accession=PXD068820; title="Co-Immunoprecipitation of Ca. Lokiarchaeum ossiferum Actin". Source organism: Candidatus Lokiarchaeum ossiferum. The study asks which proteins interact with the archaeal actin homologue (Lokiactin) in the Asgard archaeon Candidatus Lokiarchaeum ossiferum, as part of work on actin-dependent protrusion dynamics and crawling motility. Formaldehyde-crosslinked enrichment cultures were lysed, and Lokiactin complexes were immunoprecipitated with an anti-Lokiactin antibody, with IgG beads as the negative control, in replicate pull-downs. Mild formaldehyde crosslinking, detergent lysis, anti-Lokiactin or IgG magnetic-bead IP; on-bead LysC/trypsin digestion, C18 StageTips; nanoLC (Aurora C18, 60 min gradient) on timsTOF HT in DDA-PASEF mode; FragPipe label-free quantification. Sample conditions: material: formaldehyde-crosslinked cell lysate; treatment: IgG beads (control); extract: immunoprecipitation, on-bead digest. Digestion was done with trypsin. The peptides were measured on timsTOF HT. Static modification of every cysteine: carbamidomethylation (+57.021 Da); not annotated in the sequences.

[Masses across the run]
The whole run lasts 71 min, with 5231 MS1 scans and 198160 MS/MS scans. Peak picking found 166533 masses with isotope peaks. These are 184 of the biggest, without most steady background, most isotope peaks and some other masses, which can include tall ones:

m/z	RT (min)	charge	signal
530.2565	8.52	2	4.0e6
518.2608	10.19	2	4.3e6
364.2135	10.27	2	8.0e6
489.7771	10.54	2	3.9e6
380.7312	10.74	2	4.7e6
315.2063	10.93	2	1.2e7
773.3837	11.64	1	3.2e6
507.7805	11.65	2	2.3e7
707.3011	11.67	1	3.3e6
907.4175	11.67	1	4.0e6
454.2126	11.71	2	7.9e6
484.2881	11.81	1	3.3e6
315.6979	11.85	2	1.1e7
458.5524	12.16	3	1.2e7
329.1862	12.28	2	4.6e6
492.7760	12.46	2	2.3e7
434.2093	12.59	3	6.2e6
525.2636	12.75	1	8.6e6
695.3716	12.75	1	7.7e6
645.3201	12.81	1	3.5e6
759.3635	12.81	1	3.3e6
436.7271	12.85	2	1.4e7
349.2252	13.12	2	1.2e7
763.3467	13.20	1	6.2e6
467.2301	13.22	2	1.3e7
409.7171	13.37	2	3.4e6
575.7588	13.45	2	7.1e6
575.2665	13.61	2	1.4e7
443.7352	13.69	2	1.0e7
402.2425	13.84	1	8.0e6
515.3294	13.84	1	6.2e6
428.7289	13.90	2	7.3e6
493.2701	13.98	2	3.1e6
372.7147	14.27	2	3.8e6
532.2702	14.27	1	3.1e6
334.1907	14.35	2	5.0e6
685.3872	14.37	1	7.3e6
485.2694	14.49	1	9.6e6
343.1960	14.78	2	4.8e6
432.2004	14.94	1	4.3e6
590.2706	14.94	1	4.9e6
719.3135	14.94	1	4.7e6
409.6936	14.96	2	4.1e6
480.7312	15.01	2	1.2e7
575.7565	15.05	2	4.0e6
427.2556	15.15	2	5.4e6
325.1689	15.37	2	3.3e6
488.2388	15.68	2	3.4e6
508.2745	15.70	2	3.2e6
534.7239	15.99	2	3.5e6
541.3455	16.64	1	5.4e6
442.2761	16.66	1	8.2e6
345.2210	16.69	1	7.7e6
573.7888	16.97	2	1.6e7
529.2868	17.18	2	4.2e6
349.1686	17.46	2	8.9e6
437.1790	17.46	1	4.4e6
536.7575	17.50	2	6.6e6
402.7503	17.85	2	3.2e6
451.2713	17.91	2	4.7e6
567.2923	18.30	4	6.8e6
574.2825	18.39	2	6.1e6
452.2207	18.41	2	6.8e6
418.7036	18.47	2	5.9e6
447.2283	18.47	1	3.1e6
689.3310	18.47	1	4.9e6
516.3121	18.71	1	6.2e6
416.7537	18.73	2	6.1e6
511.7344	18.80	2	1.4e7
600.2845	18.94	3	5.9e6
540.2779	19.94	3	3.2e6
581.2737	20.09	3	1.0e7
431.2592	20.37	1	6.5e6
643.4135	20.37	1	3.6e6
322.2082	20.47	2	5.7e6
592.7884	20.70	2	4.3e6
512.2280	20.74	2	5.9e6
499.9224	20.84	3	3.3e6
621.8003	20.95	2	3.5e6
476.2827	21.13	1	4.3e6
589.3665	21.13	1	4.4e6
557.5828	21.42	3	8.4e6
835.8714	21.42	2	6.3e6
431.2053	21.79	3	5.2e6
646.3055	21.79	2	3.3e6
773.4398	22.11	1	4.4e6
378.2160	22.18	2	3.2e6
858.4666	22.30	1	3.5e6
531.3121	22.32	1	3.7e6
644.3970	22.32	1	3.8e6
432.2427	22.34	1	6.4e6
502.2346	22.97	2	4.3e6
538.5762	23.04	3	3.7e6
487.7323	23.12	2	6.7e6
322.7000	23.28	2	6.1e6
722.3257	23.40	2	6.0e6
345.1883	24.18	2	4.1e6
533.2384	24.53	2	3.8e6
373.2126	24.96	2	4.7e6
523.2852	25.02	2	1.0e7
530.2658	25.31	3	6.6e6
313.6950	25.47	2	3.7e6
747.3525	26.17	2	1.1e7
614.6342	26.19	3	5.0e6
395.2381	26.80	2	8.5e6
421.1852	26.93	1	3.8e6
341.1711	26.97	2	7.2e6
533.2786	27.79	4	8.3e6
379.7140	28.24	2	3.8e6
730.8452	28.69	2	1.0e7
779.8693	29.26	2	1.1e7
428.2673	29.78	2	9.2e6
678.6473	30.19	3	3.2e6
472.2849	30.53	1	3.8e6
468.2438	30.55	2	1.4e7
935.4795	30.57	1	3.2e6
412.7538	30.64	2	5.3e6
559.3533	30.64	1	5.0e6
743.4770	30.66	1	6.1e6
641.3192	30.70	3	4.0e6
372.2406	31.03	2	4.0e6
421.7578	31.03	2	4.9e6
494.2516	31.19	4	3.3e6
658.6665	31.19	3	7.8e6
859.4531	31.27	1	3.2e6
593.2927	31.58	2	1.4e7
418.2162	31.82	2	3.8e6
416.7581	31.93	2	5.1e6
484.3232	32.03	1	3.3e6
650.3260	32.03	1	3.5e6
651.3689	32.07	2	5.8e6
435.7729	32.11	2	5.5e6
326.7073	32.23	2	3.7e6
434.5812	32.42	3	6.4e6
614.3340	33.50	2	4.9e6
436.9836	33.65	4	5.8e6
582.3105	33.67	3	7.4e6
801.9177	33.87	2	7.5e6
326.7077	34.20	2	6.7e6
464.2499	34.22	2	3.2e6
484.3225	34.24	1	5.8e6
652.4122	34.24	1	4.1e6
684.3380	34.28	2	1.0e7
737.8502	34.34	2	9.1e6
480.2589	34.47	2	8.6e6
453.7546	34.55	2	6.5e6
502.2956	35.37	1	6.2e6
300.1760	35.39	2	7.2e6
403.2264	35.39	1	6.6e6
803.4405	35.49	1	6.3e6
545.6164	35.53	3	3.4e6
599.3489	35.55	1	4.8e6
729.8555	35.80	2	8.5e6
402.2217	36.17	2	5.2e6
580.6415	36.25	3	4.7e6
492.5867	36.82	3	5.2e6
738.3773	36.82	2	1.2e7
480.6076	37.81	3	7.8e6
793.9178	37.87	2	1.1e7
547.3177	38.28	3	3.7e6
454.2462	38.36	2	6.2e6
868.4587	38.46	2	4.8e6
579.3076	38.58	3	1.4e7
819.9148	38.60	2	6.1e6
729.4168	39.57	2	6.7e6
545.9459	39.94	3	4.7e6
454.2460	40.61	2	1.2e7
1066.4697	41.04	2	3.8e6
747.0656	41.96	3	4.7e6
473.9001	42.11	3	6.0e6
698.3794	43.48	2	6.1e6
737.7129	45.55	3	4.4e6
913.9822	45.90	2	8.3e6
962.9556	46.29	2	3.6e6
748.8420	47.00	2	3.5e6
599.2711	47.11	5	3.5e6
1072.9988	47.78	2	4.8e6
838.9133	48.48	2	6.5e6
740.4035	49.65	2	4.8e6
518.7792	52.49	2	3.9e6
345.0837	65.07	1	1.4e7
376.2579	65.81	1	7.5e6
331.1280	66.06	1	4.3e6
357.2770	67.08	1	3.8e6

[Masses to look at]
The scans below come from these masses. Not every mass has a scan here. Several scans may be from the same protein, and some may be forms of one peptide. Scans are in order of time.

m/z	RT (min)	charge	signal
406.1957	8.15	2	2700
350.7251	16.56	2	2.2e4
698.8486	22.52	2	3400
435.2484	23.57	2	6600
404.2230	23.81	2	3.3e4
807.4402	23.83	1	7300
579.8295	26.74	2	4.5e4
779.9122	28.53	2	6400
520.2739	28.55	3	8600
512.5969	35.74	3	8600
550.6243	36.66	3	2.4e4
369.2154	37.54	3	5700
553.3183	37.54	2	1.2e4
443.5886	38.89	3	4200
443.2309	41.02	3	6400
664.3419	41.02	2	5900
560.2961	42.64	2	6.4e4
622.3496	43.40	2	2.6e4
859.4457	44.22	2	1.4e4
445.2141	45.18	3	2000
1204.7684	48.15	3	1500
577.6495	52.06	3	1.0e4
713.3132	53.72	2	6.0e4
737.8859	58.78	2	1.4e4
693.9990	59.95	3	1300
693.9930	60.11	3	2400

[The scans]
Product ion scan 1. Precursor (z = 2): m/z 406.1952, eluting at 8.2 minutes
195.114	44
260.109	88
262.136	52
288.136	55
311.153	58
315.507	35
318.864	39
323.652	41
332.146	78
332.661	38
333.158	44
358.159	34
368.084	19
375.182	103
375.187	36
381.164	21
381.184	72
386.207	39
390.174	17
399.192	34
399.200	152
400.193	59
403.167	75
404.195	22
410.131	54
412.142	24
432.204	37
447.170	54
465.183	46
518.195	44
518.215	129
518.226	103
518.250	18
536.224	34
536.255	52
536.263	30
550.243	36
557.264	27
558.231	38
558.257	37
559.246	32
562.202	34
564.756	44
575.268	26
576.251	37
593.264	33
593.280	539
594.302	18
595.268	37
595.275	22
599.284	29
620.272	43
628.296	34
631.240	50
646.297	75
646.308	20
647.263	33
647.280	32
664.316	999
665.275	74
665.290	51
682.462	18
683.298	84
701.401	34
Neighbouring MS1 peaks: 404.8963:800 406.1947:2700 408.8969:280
Best hit: FAGHHDK [confident]
From: L-lysine 2,3-aminomutase (NEF87_002590, A0ABY6HS13)
Identified fragments:
- y2, 262.136
- y5-18(2+), 288.136
- y6-18(2+), 323.652
- int(GHH), 332.146
- y6(2+), 332.661
- y3-18, 381.184
- y3, 399.200
- int(GHHD), 447.170
- y4-18, 518.250
- y4, 536.255
- b5, 550.243
- y5-18, 575.268
- y5-17, 576.251
- y5, 593.280
- y6-18, 646.308
- b6-18, 647.263
- y6-17, 647.280
- y6, 664.316
- b6, 665.275

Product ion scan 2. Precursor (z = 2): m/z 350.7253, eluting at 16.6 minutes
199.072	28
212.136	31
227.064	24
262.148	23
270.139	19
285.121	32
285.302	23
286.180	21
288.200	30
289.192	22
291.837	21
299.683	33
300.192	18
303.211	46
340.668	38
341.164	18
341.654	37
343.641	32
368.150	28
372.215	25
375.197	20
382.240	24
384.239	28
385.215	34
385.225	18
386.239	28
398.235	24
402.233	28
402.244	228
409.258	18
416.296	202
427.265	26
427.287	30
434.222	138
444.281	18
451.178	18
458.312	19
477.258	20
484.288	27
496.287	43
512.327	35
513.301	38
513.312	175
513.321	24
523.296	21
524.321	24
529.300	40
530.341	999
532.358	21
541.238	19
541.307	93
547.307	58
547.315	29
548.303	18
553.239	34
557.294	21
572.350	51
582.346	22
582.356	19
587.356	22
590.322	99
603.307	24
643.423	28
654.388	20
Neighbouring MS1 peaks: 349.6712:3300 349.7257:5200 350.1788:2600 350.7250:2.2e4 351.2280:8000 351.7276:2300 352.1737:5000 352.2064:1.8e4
Best hit: GIGGIRK [fairly confident]
From: Acetate--CoA ligase [ADP-forming] II subunit alpha (NEF87_004163, A0ABY6HWH2)
Identified fragments:
- y2, 303.211
- b5, 398.235
- y3, 416.296
- y5-17, 513.312
- y5, 530.341
- y6, 643.423

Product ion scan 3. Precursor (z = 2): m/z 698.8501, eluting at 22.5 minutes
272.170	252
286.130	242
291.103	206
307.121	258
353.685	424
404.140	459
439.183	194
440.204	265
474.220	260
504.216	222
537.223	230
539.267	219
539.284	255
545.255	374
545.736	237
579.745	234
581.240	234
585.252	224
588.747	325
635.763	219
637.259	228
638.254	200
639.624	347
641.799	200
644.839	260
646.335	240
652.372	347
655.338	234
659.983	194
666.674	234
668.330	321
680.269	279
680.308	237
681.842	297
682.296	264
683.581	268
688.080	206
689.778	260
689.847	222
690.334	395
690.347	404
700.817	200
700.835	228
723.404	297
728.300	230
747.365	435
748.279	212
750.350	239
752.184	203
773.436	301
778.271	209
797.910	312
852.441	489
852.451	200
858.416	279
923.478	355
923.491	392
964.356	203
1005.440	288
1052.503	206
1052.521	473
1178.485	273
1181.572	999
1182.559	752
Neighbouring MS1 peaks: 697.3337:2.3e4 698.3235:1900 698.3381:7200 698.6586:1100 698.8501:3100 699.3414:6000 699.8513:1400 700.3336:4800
Best hit: no reliable match

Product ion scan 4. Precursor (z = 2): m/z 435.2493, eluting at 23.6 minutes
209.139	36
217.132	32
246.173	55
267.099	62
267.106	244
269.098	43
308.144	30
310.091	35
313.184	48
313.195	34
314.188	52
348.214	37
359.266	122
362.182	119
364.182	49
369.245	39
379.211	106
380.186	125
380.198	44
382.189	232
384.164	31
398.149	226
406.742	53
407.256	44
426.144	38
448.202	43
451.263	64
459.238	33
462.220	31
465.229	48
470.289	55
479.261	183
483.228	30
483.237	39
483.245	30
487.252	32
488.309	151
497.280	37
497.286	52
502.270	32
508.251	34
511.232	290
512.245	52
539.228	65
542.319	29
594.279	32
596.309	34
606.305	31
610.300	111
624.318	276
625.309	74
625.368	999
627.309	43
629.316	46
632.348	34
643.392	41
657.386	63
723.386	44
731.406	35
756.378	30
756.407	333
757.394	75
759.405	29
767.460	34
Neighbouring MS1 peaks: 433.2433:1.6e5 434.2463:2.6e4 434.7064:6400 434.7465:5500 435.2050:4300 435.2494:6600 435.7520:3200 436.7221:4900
Best hit: LMHELVK [confident]
From: L-lysine 2,3-aminomutase (NEF87_002590, A0ABY6HS13)
Identified fragments:
- y5(2+), 313.184
- y3, 359.266
- b3-18, 364.182
- b3, 382.189
- int(MHE), 398.149
- int(HELV), 479.261
- a4, 483.237
- y4, 488.309
- b4, 511.232
- b5-18, 606.305
- b5, 624.318
- y5, 625.368
- b6, 723.386
- y6, 756.407

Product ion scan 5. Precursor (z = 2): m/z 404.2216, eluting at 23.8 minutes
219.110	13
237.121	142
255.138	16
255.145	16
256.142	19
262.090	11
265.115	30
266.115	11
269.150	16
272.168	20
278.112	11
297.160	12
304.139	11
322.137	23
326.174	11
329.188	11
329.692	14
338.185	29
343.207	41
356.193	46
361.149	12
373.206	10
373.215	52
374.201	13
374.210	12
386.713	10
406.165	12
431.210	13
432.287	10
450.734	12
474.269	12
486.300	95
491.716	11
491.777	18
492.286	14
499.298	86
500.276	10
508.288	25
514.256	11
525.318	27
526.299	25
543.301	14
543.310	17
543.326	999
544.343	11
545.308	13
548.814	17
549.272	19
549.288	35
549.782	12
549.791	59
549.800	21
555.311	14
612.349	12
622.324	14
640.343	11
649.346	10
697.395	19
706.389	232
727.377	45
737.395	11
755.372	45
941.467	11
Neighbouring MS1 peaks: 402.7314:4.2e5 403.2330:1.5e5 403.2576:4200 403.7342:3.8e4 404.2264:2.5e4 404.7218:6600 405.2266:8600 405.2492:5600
Best hit: TYGITPR [confident]
From: Acetate--CoA ligase [ADP-forming] II subunit alpha (NEF87_004163, A0ABY6HWH2)
Identified fragments:
- a2, 237.121
- y2-17, 255.145
- b2, 265.115
- y2, 272.168
- b3, 322.137
- y3-17, 356.193
- y3, 373.215
- y4, 486.300
- y5-18, 525.318
- y5-17, 526.299
- y5, 543.326
- y6, 706.389

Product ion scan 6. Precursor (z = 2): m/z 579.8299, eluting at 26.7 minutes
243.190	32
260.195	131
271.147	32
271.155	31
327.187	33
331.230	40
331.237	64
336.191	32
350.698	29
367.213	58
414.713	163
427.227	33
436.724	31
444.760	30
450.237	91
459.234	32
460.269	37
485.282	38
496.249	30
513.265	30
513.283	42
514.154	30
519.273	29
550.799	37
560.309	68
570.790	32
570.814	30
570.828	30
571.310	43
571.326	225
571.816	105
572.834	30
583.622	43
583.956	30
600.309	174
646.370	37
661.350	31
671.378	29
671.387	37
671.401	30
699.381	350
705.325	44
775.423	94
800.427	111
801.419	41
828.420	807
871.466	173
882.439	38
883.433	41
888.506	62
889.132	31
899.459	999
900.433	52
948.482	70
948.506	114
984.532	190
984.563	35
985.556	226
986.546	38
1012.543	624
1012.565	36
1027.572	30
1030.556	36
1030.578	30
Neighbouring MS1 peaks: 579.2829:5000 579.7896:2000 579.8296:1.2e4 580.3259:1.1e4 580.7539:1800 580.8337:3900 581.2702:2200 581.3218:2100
Best hit: NRIESVEALK [confident]
From: L-lysine 2,3-aminomutase (NEF87_002590, A0ABY6HS13)
Identified fragments:
- y2, 260.195
- b2, 271.155
- y3, 331.237
- b3-17, 367.213
- b7(2+), 414.713
- y8(2+), 444.760
- b8(2+), 450.237
- y4, 460.269
- a4, 485.282
- b4-17, 496.249
- b4, 513.283
- precursor-18(2+), 570.828
- precursor-17(2+), 571.310
- b5, 600.309
- y6, 646.370
- a6, 671.387
- b6, 699.381
- y7, 775.423
- a7, 800.427
- b7, 828.420
- y8-17, 871.466
- b8-17, 882.439
- y8, 888.506
- b8, 899.459
- b9, 1012.543
- y9-17, 1027.572

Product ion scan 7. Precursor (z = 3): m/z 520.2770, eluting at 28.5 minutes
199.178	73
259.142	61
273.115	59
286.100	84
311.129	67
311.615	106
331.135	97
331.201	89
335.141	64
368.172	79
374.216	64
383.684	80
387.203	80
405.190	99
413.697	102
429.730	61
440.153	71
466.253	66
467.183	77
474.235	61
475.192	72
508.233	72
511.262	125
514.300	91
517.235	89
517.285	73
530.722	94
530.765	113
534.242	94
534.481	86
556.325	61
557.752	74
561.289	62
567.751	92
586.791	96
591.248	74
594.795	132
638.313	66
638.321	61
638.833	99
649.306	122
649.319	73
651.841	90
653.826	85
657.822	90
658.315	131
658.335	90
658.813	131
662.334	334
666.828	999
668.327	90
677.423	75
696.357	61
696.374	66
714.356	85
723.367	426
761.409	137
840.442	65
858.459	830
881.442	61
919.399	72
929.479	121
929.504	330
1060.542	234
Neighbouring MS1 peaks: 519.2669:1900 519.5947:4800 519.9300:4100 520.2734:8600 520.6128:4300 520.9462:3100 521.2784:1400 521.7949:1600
Best hit: LIGSQMAPVKEEEK [confident]
From: MPN domain-containing protein (NEF87_002993, A0ABY6HT66)
Identified fragments:
- a2, 199.178
- y3, 405.190
- y7(2+), 429.730
- y9(2+), 530.765
- y4, 534.242
- y10(2+), 594.795
- y11(2+), 638.313
- y12-18(2+), 657.822
- y12-17(2+), 658.315
- y12-17(2+) iso1, 658.813
- y5, 662.334
- y12(2+), 666.828
- y13-18(2+), 714.356
- y13(2+), 723.367
- y6, 761.409
- y7-18, 840.442
- y7, 858.459
- y8, 929.504
- y9, 1060.542

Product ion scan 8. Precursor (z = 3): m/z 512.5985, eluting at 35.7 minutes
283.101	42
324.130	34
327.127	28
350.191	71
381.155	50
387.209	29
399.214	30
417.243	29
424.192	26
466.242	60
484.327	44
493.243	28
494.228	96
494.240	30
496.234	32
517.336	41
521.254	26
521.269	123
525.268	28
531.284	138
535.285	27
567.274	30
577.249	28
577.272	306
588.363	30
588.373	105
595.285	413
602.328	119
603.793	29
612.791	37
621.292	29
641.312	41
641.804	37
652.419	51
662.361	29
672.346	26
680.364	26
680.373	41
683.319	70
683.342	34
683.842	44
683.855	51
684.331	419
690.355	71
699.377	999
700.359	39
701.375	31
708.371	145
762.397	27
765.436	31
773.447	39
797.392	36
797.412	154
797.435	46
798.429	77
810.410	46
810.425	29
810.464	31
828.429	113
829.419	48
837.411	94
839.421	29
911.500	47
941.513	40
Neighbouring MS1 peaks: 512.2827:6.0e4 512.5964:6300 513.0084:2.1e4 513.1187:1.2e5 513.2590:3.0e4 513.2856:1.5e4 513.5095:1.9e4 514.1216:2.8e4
Best hit: HGEGITIEPANLER [confident]
From: L-lysine 2,3-aminomutase (NEF87_002590, A0ABY6HS13)
Identified fragments:
- b3, 324.130
- y6(2+), 350.191
- b4, 381.155
- y3, 417.243
- a5, 466.242
- b5, 494.240
- int(PANLE), 525.268
- y4, 531.284
- b6-18, 577.272
- b6, 595.285
- y5, 602.328
- y12-18(2+), 662.361
- b13-18(2+), 672.346
- a7, 680.373
- b7-18, 690.355
- y6, 699.377
- b7, 708.371
- y7-18, 810.410
- y7, 828.429
- b8, 837.411
- y8, 941.513

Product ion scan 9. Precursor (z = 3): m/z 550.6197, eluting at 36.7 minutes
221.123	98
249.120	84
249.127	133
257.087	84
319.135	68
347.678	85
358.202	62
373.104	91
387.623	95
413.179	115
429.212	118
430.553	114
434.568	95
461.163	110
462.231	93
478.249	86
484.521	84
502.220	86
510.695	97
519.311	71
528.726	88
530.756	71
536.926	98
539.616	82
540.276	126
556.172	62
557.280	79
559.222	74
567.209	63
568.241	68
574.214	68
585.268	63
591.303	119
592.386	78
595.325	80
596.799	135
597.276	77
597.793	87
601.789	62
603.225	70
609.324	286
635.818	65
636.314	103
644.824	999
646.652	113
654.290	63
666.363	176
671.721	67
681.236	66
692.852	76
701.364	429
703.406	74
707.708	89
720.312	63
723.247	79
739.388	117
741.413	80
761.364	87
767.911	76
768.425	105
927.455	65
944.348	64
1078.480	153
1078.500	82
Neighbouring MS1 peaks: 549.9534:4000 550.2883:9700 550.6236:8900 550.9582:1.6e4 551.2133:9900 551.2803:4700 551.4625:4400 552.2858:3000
Best hit: TFLPLTKEEEESAR [leaning]
From: L-lysine 2,3-aminomutase (NEF87_002590, A0ABY6HS13), if the peptide is right
Identified fragments:
- b2, 249.120
- y4, 462.231
- y9-18(2+), 530.756
- y11-18(2+), 635.818
- y11-17(2+), 636.314
- y11(2+), 644.824
- y12-17(2+), 692.852
- y12(2+), 701.364
- y6, 720.312
- y9, 1078.500

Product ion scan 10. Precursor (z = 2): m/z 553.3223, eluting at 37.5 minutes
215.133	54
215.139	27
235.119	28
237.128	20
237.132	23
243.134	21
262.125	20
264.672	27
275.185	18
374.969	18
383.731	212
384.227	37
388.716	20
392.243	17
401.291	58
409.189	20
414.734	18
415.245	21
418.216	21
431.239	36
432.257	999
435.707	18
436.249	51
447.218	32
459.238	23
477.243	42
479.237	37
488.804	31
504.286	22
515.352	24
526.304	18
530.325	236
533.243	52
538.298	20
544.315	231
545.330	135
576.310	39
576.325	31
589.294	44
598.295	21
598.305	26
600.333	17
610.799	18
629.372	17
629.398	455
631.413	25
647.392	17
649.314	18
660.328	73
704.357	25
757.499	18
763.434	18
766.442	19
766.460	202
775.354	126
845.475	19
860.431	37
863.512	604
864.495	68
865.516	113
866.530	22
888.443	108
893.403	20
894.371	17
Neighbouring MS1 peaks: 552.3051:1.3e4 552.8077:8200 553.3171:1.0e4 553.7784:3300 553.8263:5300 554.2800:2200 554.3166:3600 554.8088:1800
Best hit: EIPHVEIIR [confident]
From: L-lysine 2,3-aminomutase (NEF87_002590, A0ABY6HS13)
Identified fragments:
- a2, 215.139
- int(PH), 235.119
- int(HV), 237.132
- b2, 243.134
- y6(2+), 383.731
- y3, 401.291
- y7(2+), 432.257
- b4-18, 459.238
- b4, 477.243
- y8(2+), 488.804
- y4, 530.325
- precursor-18(2+), 544.315
- b5, 576.310
- y5, 629.398
- y6, 766.460
- y7, 863.512

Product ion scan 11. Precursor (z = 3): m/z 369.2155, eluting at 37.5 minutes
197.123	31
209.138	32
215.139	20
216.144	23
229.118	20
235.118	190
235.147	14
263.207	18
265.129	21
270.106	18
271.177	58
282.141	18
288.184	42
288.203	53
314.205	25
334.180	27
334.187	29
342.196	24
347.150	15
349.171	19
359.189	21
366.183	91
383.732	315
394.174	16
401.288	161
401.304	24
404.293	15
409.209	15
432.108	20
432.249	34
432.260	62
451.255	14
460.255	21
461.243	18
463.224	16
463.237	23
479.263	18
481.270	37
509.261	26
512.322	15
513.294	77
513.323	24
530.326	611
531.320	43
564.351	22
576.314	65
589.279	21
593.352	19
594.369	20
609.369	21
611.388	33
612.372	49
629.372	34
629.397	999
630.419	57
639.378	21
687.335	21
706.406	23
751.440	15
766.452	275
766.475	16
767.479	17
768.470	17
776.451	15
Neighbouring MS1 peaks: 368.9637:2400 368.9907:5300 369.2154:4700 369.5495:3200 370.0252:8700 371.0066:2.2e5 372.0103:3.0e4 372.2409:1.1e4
The same neutral mass as scan 10, in a different charge state and at about the same time. The peaks in common include that scan's b5, y3, y4, y5, y6, y6(2+) and y7(2+).
Best hit: EIPHVEIIR [confident]
From: L-lysine 2,3-aminomutase (NEF87_002590, A0ABY6HS13)
Identified fragments:
- a2, 215.139
- int(VE), 229.118
- int(PH), 235.118
- y2-17, 271.177
- y2, 288.203
- int(PHV), 334.187
- y6(2+), 383.732
- y3, 401.288
- y7(2+), 432.260
- int(HVEI), 479.263
- y4-18, 512.322
- y4, 530.326
- b5, 576.314
- y5-18, 611.388
- y5-17, 612.372
- y5, 629.397
- y6, 766.452

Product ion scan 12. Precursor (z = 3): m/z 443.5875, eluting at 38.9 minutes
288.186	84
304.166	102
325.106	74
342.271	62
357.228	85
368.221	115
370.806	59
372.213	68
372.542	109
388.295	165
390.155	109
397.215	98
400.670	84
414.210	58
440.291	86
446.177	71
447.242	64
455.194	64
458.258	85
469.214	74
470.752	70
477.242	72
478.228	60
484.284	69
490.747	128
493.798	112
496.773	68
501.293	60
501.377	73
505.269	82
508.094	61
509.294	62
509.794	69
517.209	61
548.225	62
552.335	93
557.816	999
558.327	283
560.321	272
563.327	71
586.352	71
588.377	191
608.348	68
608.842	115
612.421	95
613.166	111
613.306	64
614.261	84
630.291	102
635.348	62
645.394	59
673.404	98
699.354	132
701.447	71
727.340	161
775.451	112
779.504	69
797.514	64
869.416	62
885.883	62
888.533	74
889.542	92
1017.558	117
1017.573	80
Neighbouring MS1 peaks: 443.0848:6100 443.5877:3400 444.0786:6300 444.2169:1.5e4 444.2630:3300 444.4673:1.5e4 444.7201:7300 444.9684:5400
Best hit: ITPELCNIIKK [confident]
From: L-lysine 2,3-aminomutase (NEF87_002590, A0ABY6HS13)
Identified fragments:
- y9(3+), 372.213
- y3, 388.295
- y4, 501.377
- y8(2+), 509.294
- y8(2+) iso1, 509.794
- int(ELCN), 517.209
- y9(2+), 557.816
- y10(2+), 608.348
- int(PELCN), 614.261
- y6, 775.451
- y7, 888.533
- y8, 1017.573

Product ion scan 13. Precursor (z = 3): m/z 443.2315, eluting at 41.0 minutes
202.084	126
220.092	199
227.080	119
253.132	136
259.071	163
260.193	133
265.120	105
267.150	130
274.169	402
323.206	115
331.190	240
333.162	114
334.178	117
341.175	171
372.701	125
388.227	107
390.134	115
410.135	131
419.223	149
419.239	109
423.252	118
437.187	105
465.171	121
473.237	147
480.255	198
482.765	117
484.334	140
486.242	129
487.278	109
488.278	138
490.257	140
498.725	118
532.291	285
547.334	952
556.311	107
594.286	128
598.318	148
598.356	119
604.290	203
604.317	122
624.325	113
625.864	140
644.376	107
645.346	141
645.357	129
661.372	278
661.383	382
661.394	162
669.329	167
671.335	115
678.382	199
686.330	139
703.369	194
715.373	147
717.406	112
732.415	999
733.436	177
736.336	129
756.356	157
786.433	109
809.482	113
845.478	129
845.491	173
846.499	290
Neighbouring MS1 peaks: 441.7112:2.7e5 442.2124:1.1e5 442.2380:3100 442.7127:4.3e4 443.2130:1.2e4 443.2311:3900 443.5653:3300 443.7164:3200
Best hit: TYSMLANPFRK [confident]
From: Acetate--CoA ligase [ADP-forming] II subunit alpha (NEF87_004163, A0ABY6HWH2)
Identified fragments:
- b2, 265.120
- y4(2+), 274.169
- y5(2+), 331.190
- y7(2+), 423.252
- y8-17(2+), 480.255
- y9(2+), 532.291
- y4, 547.334
- y5, 661.383
- y6, 732.415
- y7, 845.491

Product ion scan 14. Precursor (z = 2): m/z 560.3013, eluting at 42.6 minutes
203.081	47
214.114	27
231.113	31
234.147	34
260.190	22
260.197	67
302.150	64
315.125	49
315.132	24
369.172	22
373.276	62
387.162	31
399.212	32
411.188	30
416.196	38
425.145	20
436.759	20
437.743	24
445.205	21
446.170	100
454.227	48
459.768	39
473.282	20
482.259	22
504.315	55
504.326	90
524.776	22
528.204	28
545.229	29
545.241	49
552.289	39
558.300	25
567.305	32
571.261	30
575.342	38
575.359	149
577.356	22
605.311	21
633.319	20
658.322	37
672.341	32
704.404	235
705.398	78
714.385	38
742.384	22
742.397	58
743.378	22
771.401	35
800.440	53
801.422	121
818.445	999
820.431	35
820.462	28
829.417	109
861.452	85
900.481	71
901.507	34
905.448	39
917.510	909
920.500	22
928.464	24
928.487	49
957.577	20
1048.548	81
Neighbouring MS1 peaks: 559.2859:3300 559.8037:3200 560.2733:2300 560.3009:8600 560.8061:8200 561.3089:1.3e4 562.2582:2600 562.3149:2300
Best hit: AMVNEAMLLK [confident]
From: Acetate--CoA ligase [ADP-forming] II subunit alpha (NEF87_004163, A0ABY6HWH2)
Identified fragments:
- b2, 203.081
- y2, 260.197
- b3, 302.150
- int(NEA), 315.132
- y3, 373.276
- b4, 416.196
- int(NEAM), 446.170
- y4, 504.326
- y9(2+), 524.776
- b5-17, 528.204
- b5, 545.241
- y5, 575.359
- y6, 704.404
- y7-18, 800.440
- y7-17, 801.422
- y7, 818.445
- y8-17, 900.481
- y8, 917.510
- y9, 1048.548

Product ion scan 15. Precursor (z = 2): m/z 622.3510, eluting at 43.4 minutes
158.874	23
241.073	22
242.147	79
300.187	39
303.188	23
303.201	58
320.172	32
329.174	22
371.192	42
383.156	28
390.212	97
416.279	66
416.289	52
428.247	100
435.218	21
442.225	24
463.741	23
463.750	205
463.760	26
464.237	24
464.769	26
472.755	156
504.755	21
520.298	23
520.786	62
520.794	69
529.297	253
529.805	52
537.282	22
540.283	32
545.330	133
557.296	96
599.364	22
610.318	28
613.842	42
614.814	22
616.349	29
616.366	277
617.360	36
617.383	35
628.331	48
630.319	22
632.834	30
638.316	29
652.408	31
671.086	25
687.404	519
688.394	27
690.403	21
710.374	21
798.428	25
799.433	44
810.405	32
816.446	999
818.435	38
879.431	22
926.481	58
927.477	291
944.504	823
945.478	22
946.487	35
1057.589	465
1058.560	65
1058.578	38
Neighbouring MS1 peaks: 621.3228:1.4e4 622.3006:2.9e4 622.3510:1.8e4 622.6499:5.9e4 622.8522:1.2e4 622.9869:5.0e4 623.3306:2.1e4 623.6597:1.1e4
Best hit: SVIQEAAELGVK [confident]
From: Acetate--CoA ligase [ADP-forming] II subunit alpha (NEF87_004163, A0ABY6HWH2)
Identified fragments:
- b3, 300.187
- y3, 303.201
- int(IQE), 371.192
- y4, 416.289
- b4, 428.247
- y9-18(2+), 463.750
- y9-17(2+), 464.237
- y9(2+), 472.755
- y10-18(2+), 520.298
- y10-17(2+), 520.786
- y10(2+), 529.297
- y5, 545.330
- b5, 557.296
- b6-18, 610.318
- precursor-17(2+), 613.842
- y6, 616.366
- b6, 628.331
- y7, 687.404
- y8-18, 798.428
- b8-18, 810.405
- y8, 816.446
- y9-17, 927.477
- y9, 944.504
- y10, 1057.589

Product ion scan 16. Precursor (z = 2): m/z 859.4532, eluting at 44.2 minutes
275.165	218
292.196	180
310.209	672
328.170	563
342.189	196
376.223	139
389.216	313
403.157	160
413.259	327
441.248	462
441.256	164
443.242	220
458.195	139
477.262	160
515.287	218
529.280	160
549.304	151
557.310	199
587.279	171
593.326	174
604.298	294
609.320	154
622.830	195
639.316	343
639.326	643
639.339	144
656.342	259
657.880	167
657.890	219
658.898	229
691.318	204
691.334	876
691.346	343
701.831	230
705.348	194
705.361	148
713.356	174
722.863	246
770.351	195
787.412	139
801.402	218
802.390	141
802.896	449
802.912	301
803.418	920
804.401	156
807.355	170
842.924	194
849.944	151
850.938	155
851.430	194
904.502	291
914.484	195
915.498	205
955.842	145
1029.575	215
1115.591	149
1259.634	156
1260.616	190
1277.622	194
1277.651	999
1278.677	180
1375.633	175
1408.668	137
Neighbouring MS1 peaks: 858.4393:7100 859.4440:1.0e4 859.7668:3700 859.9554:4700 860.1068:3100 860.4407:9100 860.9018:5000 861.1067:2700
Best hit: IPVMPNYVISQSNQK [confident]
From: L-lysine 2,3-aminomutase (NEF87_002590, A0ABY6HS13)
Identified fragments:
- b3, 310.209
- int(PVM), 328.170
- int(YVI), 376.223
- y3, 389.216
- a4, 413.259
- b4, 441.256
- y8-18(2+), 443.242
- y5-17, 587.279
- y5, 604.298
- y11(2+), 639.326
- y6, 691.334
- y14(2+), 802.912
- precursor-17(2+), 850.938
- b8, 914.484
- y11-18, 1259.634
- y11-17, 1260.616
- y11, 1277.651
- y12, 1408.668

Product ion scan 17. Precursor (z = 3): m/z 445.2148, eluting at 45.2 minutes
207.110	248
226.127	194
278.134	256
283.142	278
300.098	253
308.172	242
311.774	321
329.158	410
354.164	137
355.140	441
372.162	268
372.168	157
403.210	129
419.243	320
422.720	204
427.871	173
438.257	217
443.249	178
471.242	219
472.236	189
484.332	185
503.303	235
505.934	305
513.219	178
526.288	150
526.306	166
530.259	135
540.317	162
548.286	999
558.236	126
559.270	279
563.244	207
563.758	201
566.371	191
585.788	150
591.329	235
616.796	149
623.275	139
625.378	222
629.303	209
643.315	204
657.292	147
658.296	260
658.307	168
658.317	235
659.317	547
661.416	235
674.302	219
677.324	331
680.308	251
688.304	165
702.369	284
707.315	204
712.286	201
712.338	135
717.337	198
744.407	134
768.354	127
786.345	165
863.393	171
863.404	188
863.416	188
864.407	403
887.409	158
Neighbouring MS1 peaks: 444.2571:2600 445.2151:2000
Best hit: YAHVWEELMR [confident]
From: Acyltransferase (NEF87_000964, A0ABY6HMD7)
Identified fragments:
- a2, 207.110
- int(AHV), 308.172
- b5(2+), 329.158
- b3, 372.168
- y3, 419.243
- b4, 471.242
- y4, 548.286
- y9(2+), 585.788
- y5-18, 659.317
- y5, 677.324
- b6-18, 768.354
- b6, 786.345
- y6, 863.404

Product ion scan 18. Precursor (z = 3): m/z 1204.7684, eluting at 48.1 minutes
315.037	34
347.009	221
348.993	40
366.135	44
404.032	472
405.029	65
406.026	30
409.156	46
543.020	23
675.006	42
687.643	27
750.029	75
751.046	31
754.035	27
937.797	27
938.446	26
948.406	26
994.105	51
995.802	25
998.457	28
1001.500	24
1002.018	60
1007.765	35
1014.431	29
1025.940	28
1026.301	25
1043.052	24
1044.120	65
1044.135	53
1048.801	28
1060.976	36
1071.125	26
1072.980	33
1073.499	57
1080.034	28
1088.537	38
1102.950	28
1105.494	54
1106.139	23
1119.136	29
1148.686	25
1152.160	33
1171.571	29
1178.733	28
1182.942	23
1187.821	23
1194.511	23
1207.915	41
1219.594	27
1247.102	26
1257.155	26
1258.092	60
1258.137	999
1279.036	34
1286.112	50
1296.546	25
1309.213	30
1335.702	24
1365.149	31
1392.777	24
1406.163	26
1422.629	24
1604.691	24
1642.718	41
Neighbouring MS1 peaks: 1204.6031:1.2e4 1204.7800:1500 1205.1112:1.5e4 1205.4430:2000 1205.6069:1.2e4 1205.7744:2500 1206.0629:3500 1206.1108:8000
Best hit: none found

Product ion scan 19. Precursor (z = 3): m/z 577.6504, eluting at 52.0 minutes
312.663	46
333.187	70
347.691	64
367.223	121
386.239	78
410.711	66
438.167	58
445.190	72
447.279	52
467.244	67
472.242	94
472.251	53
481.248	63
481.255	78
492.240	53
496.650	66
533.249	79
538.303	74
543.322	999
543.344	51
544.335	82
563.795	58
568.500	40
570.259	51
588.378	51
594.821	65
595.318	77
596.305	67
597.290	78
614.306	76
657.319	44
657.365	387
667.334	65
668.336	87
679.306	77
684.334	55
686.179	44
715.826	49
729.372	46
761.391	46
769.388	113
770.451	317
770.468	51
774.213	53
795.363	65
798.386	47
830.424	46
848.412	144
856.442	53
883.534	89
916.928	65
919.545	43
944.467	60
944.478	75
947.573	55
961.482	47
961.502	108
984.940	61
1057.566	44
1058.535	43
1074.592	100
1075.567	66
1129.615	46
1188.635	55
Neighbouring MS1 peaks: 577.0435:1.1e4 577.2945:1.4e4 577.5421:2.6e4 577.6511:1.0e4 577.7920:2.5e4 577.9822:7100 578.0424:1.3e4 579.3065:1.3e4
Best hit: QKEDISFLLNPIASR [fairly confident]
From: Acetate--CoA ligase [ADP-forming] II subunit alpha (NEF87_004163, A0ABY6HWH2)
Identified fragments:
- y3, 333.187
- int(EDIS), 445.190
- b8-18(2+), 472.251
- b8(2+), 481.255
- y5, 543.322
- b10(2+), 594.821
- b10(2+) iso1, 595.318
- b5-18, 596.305
- b5-17, 597.290
- b5, 614.306
- y6, 657.365
- y13-17(2+), 729.372
- y7, 770.451
- b7, 848.412
- y8, 883.534
- b8-17, 944.478
- b8, 961.502
- b9-17, 1057.566
- b9, 1074.592
- b10, 1188.635

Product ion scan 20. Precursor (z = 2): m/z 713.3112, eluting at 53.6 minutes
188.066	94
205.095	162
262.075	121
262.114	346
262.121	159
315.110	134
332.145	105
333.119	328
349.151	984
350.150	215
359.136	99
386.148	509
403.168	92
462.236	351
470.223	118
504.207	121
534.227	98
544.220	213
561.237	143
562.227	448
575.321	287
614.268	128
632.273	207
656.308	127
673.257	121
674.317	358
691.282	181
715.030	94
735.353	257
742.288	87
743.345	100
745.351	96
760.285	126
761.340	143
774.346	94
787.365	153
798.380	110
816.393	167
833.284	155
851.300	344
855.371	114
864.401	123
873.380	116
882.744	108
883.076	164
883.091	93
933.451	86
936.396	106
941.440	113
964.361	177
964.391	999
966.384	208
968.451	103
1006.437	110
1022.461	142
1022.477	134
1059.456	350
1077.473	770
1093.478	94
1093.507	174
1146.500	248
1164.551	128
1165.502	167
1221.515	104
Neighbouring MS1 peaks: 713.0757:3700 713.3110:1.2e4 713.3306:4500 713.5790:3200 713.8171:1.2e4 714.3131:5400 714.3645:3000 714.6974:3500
Best hit: not identified

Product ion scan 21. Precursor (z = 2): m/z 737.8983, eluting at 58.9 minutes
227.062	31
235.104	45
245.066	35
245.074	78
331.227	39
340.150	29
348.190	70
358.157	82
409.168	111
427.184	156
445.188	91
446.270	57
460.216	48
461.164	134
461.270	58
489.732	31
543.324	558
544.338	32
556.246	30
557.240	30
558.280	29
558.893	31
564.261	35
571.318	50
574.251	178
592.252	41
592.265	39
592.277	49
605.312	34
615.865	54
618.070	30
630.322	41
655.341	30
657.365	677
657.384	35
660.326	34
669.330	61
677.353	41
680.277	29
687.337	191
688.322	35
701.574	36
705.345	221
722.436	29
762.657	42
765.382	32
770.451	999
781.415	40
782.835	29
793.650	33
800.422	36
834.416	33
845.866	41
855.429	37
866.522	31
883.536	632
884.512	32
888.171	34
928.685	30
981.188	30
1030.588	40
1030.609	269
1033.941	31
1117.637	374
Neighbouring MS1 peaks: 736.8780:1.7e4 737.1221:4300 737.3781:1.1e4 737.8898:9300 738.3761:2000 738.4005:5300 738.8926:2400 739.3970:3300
Compared with scan 19, the neutral mass is about 256.15 Da lighter. Shared peaks include scan 19's y5, y6, y7 and y8. Moved by the same mass: scan 19's b5 to 358.157 (b3 here), b7 to 592.265 (b5 here), b8 to 705.345 (b6 here).
Best hit: EDISFLLNPIASR [confident]
From: Acetate--CoA ligase [ADP-forming] II subunit alpha (NEF87_004163, A0ABY6HWH2)
Identified fragments:
- b2-18, 227.062
- b2, 245.074
- b3-18, 340.150
- int(ISF), 348.190
- b3, 358.157
- b4-18, 427.184
- b4, 445.188
- y4, 446.270
- y5, 543.324
- b5-18, 574.251
- b5, 592.265
- y11(2+), 615.865
- y6, 657.365
- a6, 677.353
- b6-18, 687.337
- b6, 705.345
- y7, 770.451
- b7-18, 800.422
- y8-17, 866.522
- y8, 883.536
- y9, 1030.609
- y10, 1117.637

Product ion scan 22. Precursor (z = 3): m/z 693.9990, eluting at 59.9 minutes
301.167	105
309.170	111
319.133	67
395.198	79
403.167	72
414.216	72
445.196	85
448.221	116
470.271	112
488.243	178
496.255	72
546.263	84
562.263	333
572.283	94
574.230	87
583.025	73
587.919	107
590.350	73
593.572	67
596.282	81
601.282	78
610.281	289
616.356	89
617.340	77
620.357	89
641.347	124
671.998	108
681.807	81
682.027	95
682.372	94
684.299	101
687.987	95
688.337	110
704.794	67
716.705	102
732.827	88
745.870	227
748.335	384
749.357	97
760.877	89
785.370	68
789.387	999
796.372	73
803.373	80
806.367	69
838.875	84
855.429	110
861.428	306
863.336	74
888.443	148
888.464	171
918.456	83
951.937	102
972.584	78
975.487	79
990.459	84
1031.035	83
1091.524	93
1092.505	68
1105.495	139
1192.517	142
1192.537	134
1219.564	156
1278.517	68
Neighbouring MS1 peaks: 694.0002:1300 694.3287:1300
Best hit: RAELFGDVSDELWNDWK [confident]
From: L-lysine 2,3-aminomutase (NEF87_002590, A0ABY6HS13)
Identified fragments:
- b5(2+), 309.170
- b7(2+), 395.198
- int(LWN), 414.216
- y3, 448.221
- b4, 470.271
- b9(2+), 488.243
- y4, 562.263
- b11-18(2+), 601.282
- b11(2+), 610.281
- b5, 617.340
- precursor-18(3+), 687.987
- y5, 748.335
- b7, 789.387
- y6, 861.428
- b8, 888.464
- b9, 975.487
- y7, 990.459
- y8, 1105.495
- y9, 1192.517
- b11, 1219.564

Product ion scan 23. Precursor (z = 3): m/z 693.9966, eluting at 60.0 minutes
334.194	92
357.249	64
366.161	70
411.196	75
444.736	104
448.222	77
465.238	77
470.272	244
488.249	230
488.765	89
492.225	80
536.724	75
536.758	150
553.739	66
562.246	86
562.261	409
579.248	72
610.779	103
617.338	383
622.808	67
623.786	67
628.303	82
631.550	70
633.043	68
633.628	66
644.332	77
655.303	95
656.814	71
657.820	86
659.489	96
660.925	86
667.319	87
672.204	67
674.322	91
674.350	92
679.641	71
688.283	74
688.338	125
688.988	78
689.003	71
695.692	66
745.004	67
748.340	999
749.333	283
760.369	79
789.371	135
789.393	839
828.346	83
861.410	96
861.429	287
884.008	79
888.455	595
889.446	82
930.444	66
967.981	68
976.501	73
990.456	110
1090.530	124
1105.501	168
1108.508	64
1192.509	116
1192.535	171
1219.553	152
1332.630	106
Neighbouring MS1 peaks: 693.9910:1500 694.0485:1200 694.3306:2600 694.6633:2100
Same precursor as scan 22 and at about the same time. The peaks in common include that scan's b11, y3, y4, y5, y6, y7, y8 and y9.
Best hit: RAELFGDVSDELWNDWK [confident]
From: L-lysine 2,3-aminomutase (NEF87_002590, A0ABY6HS13)
Identified fragments:
- y5-17(2+), 366.161
- b8(2+), 444.736
- y3, 448.222
- b4, 470.272
- b9(2+), 488.249
- b10-18(2+), 536.758
- y4, 562.261
- b5, 617.338
- b12-18(2+), 657.820
- b6, 674.350
- y5, 748.340
- b7, 789.393
- y6, 861.429
- b8, 888.455
- y7, 990.456
- b10, 1090.530
- y8, 1105.501
- y9, 1192.535
- b11, 1219.553
- b12, 1332.630

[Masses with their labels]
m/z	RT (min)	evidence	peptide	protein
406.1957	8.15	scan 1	FAGHHDK	L-lysine 2,3-aminomutase (A0ABY6HS13)
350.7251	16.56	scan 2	GIGGIRK	Acetate--CoA ligase [ADP-forming] II subunit alpha (A0ABY6HWH2)
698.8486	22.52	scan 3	unknown	-
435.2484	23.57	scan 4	LMHELVK	L-lysine 2,3-aminomutase (A0ABY6HS13)
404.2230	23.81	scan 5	TYGITPR	Acetate--CoA ligase [ADP-forming] II subunit alpha (A0ABY6HWH2)
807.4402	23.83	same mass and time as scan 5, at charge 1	TYGITPR	Acetate--CoA ligase [ADP-forming] II subunit alpha (A0ABY6HWH2)
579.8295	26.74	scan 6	NRIESVEALK	L-lysine 2,3-aminomutase (A0ABY6HS13)
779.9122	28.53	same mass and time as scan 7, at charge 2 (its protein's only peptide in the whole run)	LIGSQMAPVKEEEK	MPN domain-containing protein (A0ABY6HT66) (rests on one peptide)
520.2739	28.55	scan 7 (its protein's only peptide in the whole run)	LIGSQMAPVKEEEK	MPN domain-containing protein (A0ABY6HT66) (rests on one peptide)
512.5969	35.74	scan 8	HGEGITIEPANLER	L-lysine 2,3-aminomutase (A0ABY6HS13)
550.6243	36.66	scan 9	TFLPLTKEEEESAR (uncertain)	L-lysine 2,3-aminomutase (A0ABY6HS13), if the peptide is right
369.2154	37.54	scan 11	EIPHVEIIR	L-lysine 2,3-aminomutase (A0ABY6HS13)
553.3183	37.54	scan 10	EIPHVEIIR	L-lysine 2,3-aminomutase (A0ABY6HS13)
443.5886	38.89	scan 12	ITPELCNIIKK	L-lysine 2,3-aminomutase (A0ABY6HS13)
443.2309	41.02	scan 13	TYSMLANPFRK	Acetate--CoA ligase [ADP-forming] II subunit alpha (A0ABY6HWH2)
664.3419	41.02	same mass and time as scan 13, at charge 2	TYSMLANPFRK	Acetate--CoA ligase [ADP-forming] II subunit alpha (A0ABY6HWH2)
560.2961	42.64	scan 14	AMVNEAMLLK	Acetate--CoA ligase [ADP-forming] II subunit alpha (A0ABY6HWH2)
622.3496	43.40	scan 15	SVIQEAAELGVK	Acetate--CoA ligase [ADP-forming] II subunit alpha (A0ABY6HWH2)
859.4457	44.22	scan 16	IPVMPNYVISQSNQK	L-lysine 2,3-aminomutase (A0ABY6HS13)
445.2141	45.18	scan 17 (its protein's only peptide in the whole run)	YAHVWEELMR	Acyltransferase (A0ABY6HMD7) (rests on one peptide)
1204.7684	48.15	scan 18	unknown	-
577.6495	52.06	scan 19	QKEDISFLLNPIASR	Acetate--CoA ligase [ADP-forming] II subunit alpha (A0ABY6HWH2)
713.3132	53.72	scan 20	unknown	-
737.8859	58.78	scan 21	EDISFLLNPIASR	Acetate--CoA ligase [ADP-forming] II subunit alpha (A0ABY6HWH2)
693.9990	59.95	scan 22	RAELFGDVSDELWNDWK	L-lysine 2,3-aminomutase (A0ABY6HS13)
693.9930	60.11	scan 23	RAELFGDVSDELWNDWK	L-lysine 2,3-aminomutase (A0ABY6HS13)

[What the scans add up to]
- Scans 1, 4, 6, 8, 10, 11, 12, 16, 22 and 23: 8 peptides of L-lysine 2,3-aminomutase (NEF87_002590, A0ABY6HS13). These scans cover residues 6-22, 27-36, 138-144, 191-199, 212-222, 276-282, 339-353 and 401-414 of its 422 residues. Scan 9 may belong here too.
- Scans 2, 5, 13, 14, 15, 19 and 21: 7 peptides of Acetate--CoA ligase [ADP-forming] II subunit alpha (NEF87_004163, A0ABY6HWH2). These scans cover residues 49-55, 89-100, 201-210, 300-310, 352-366 and 473-479 of its 487 residues.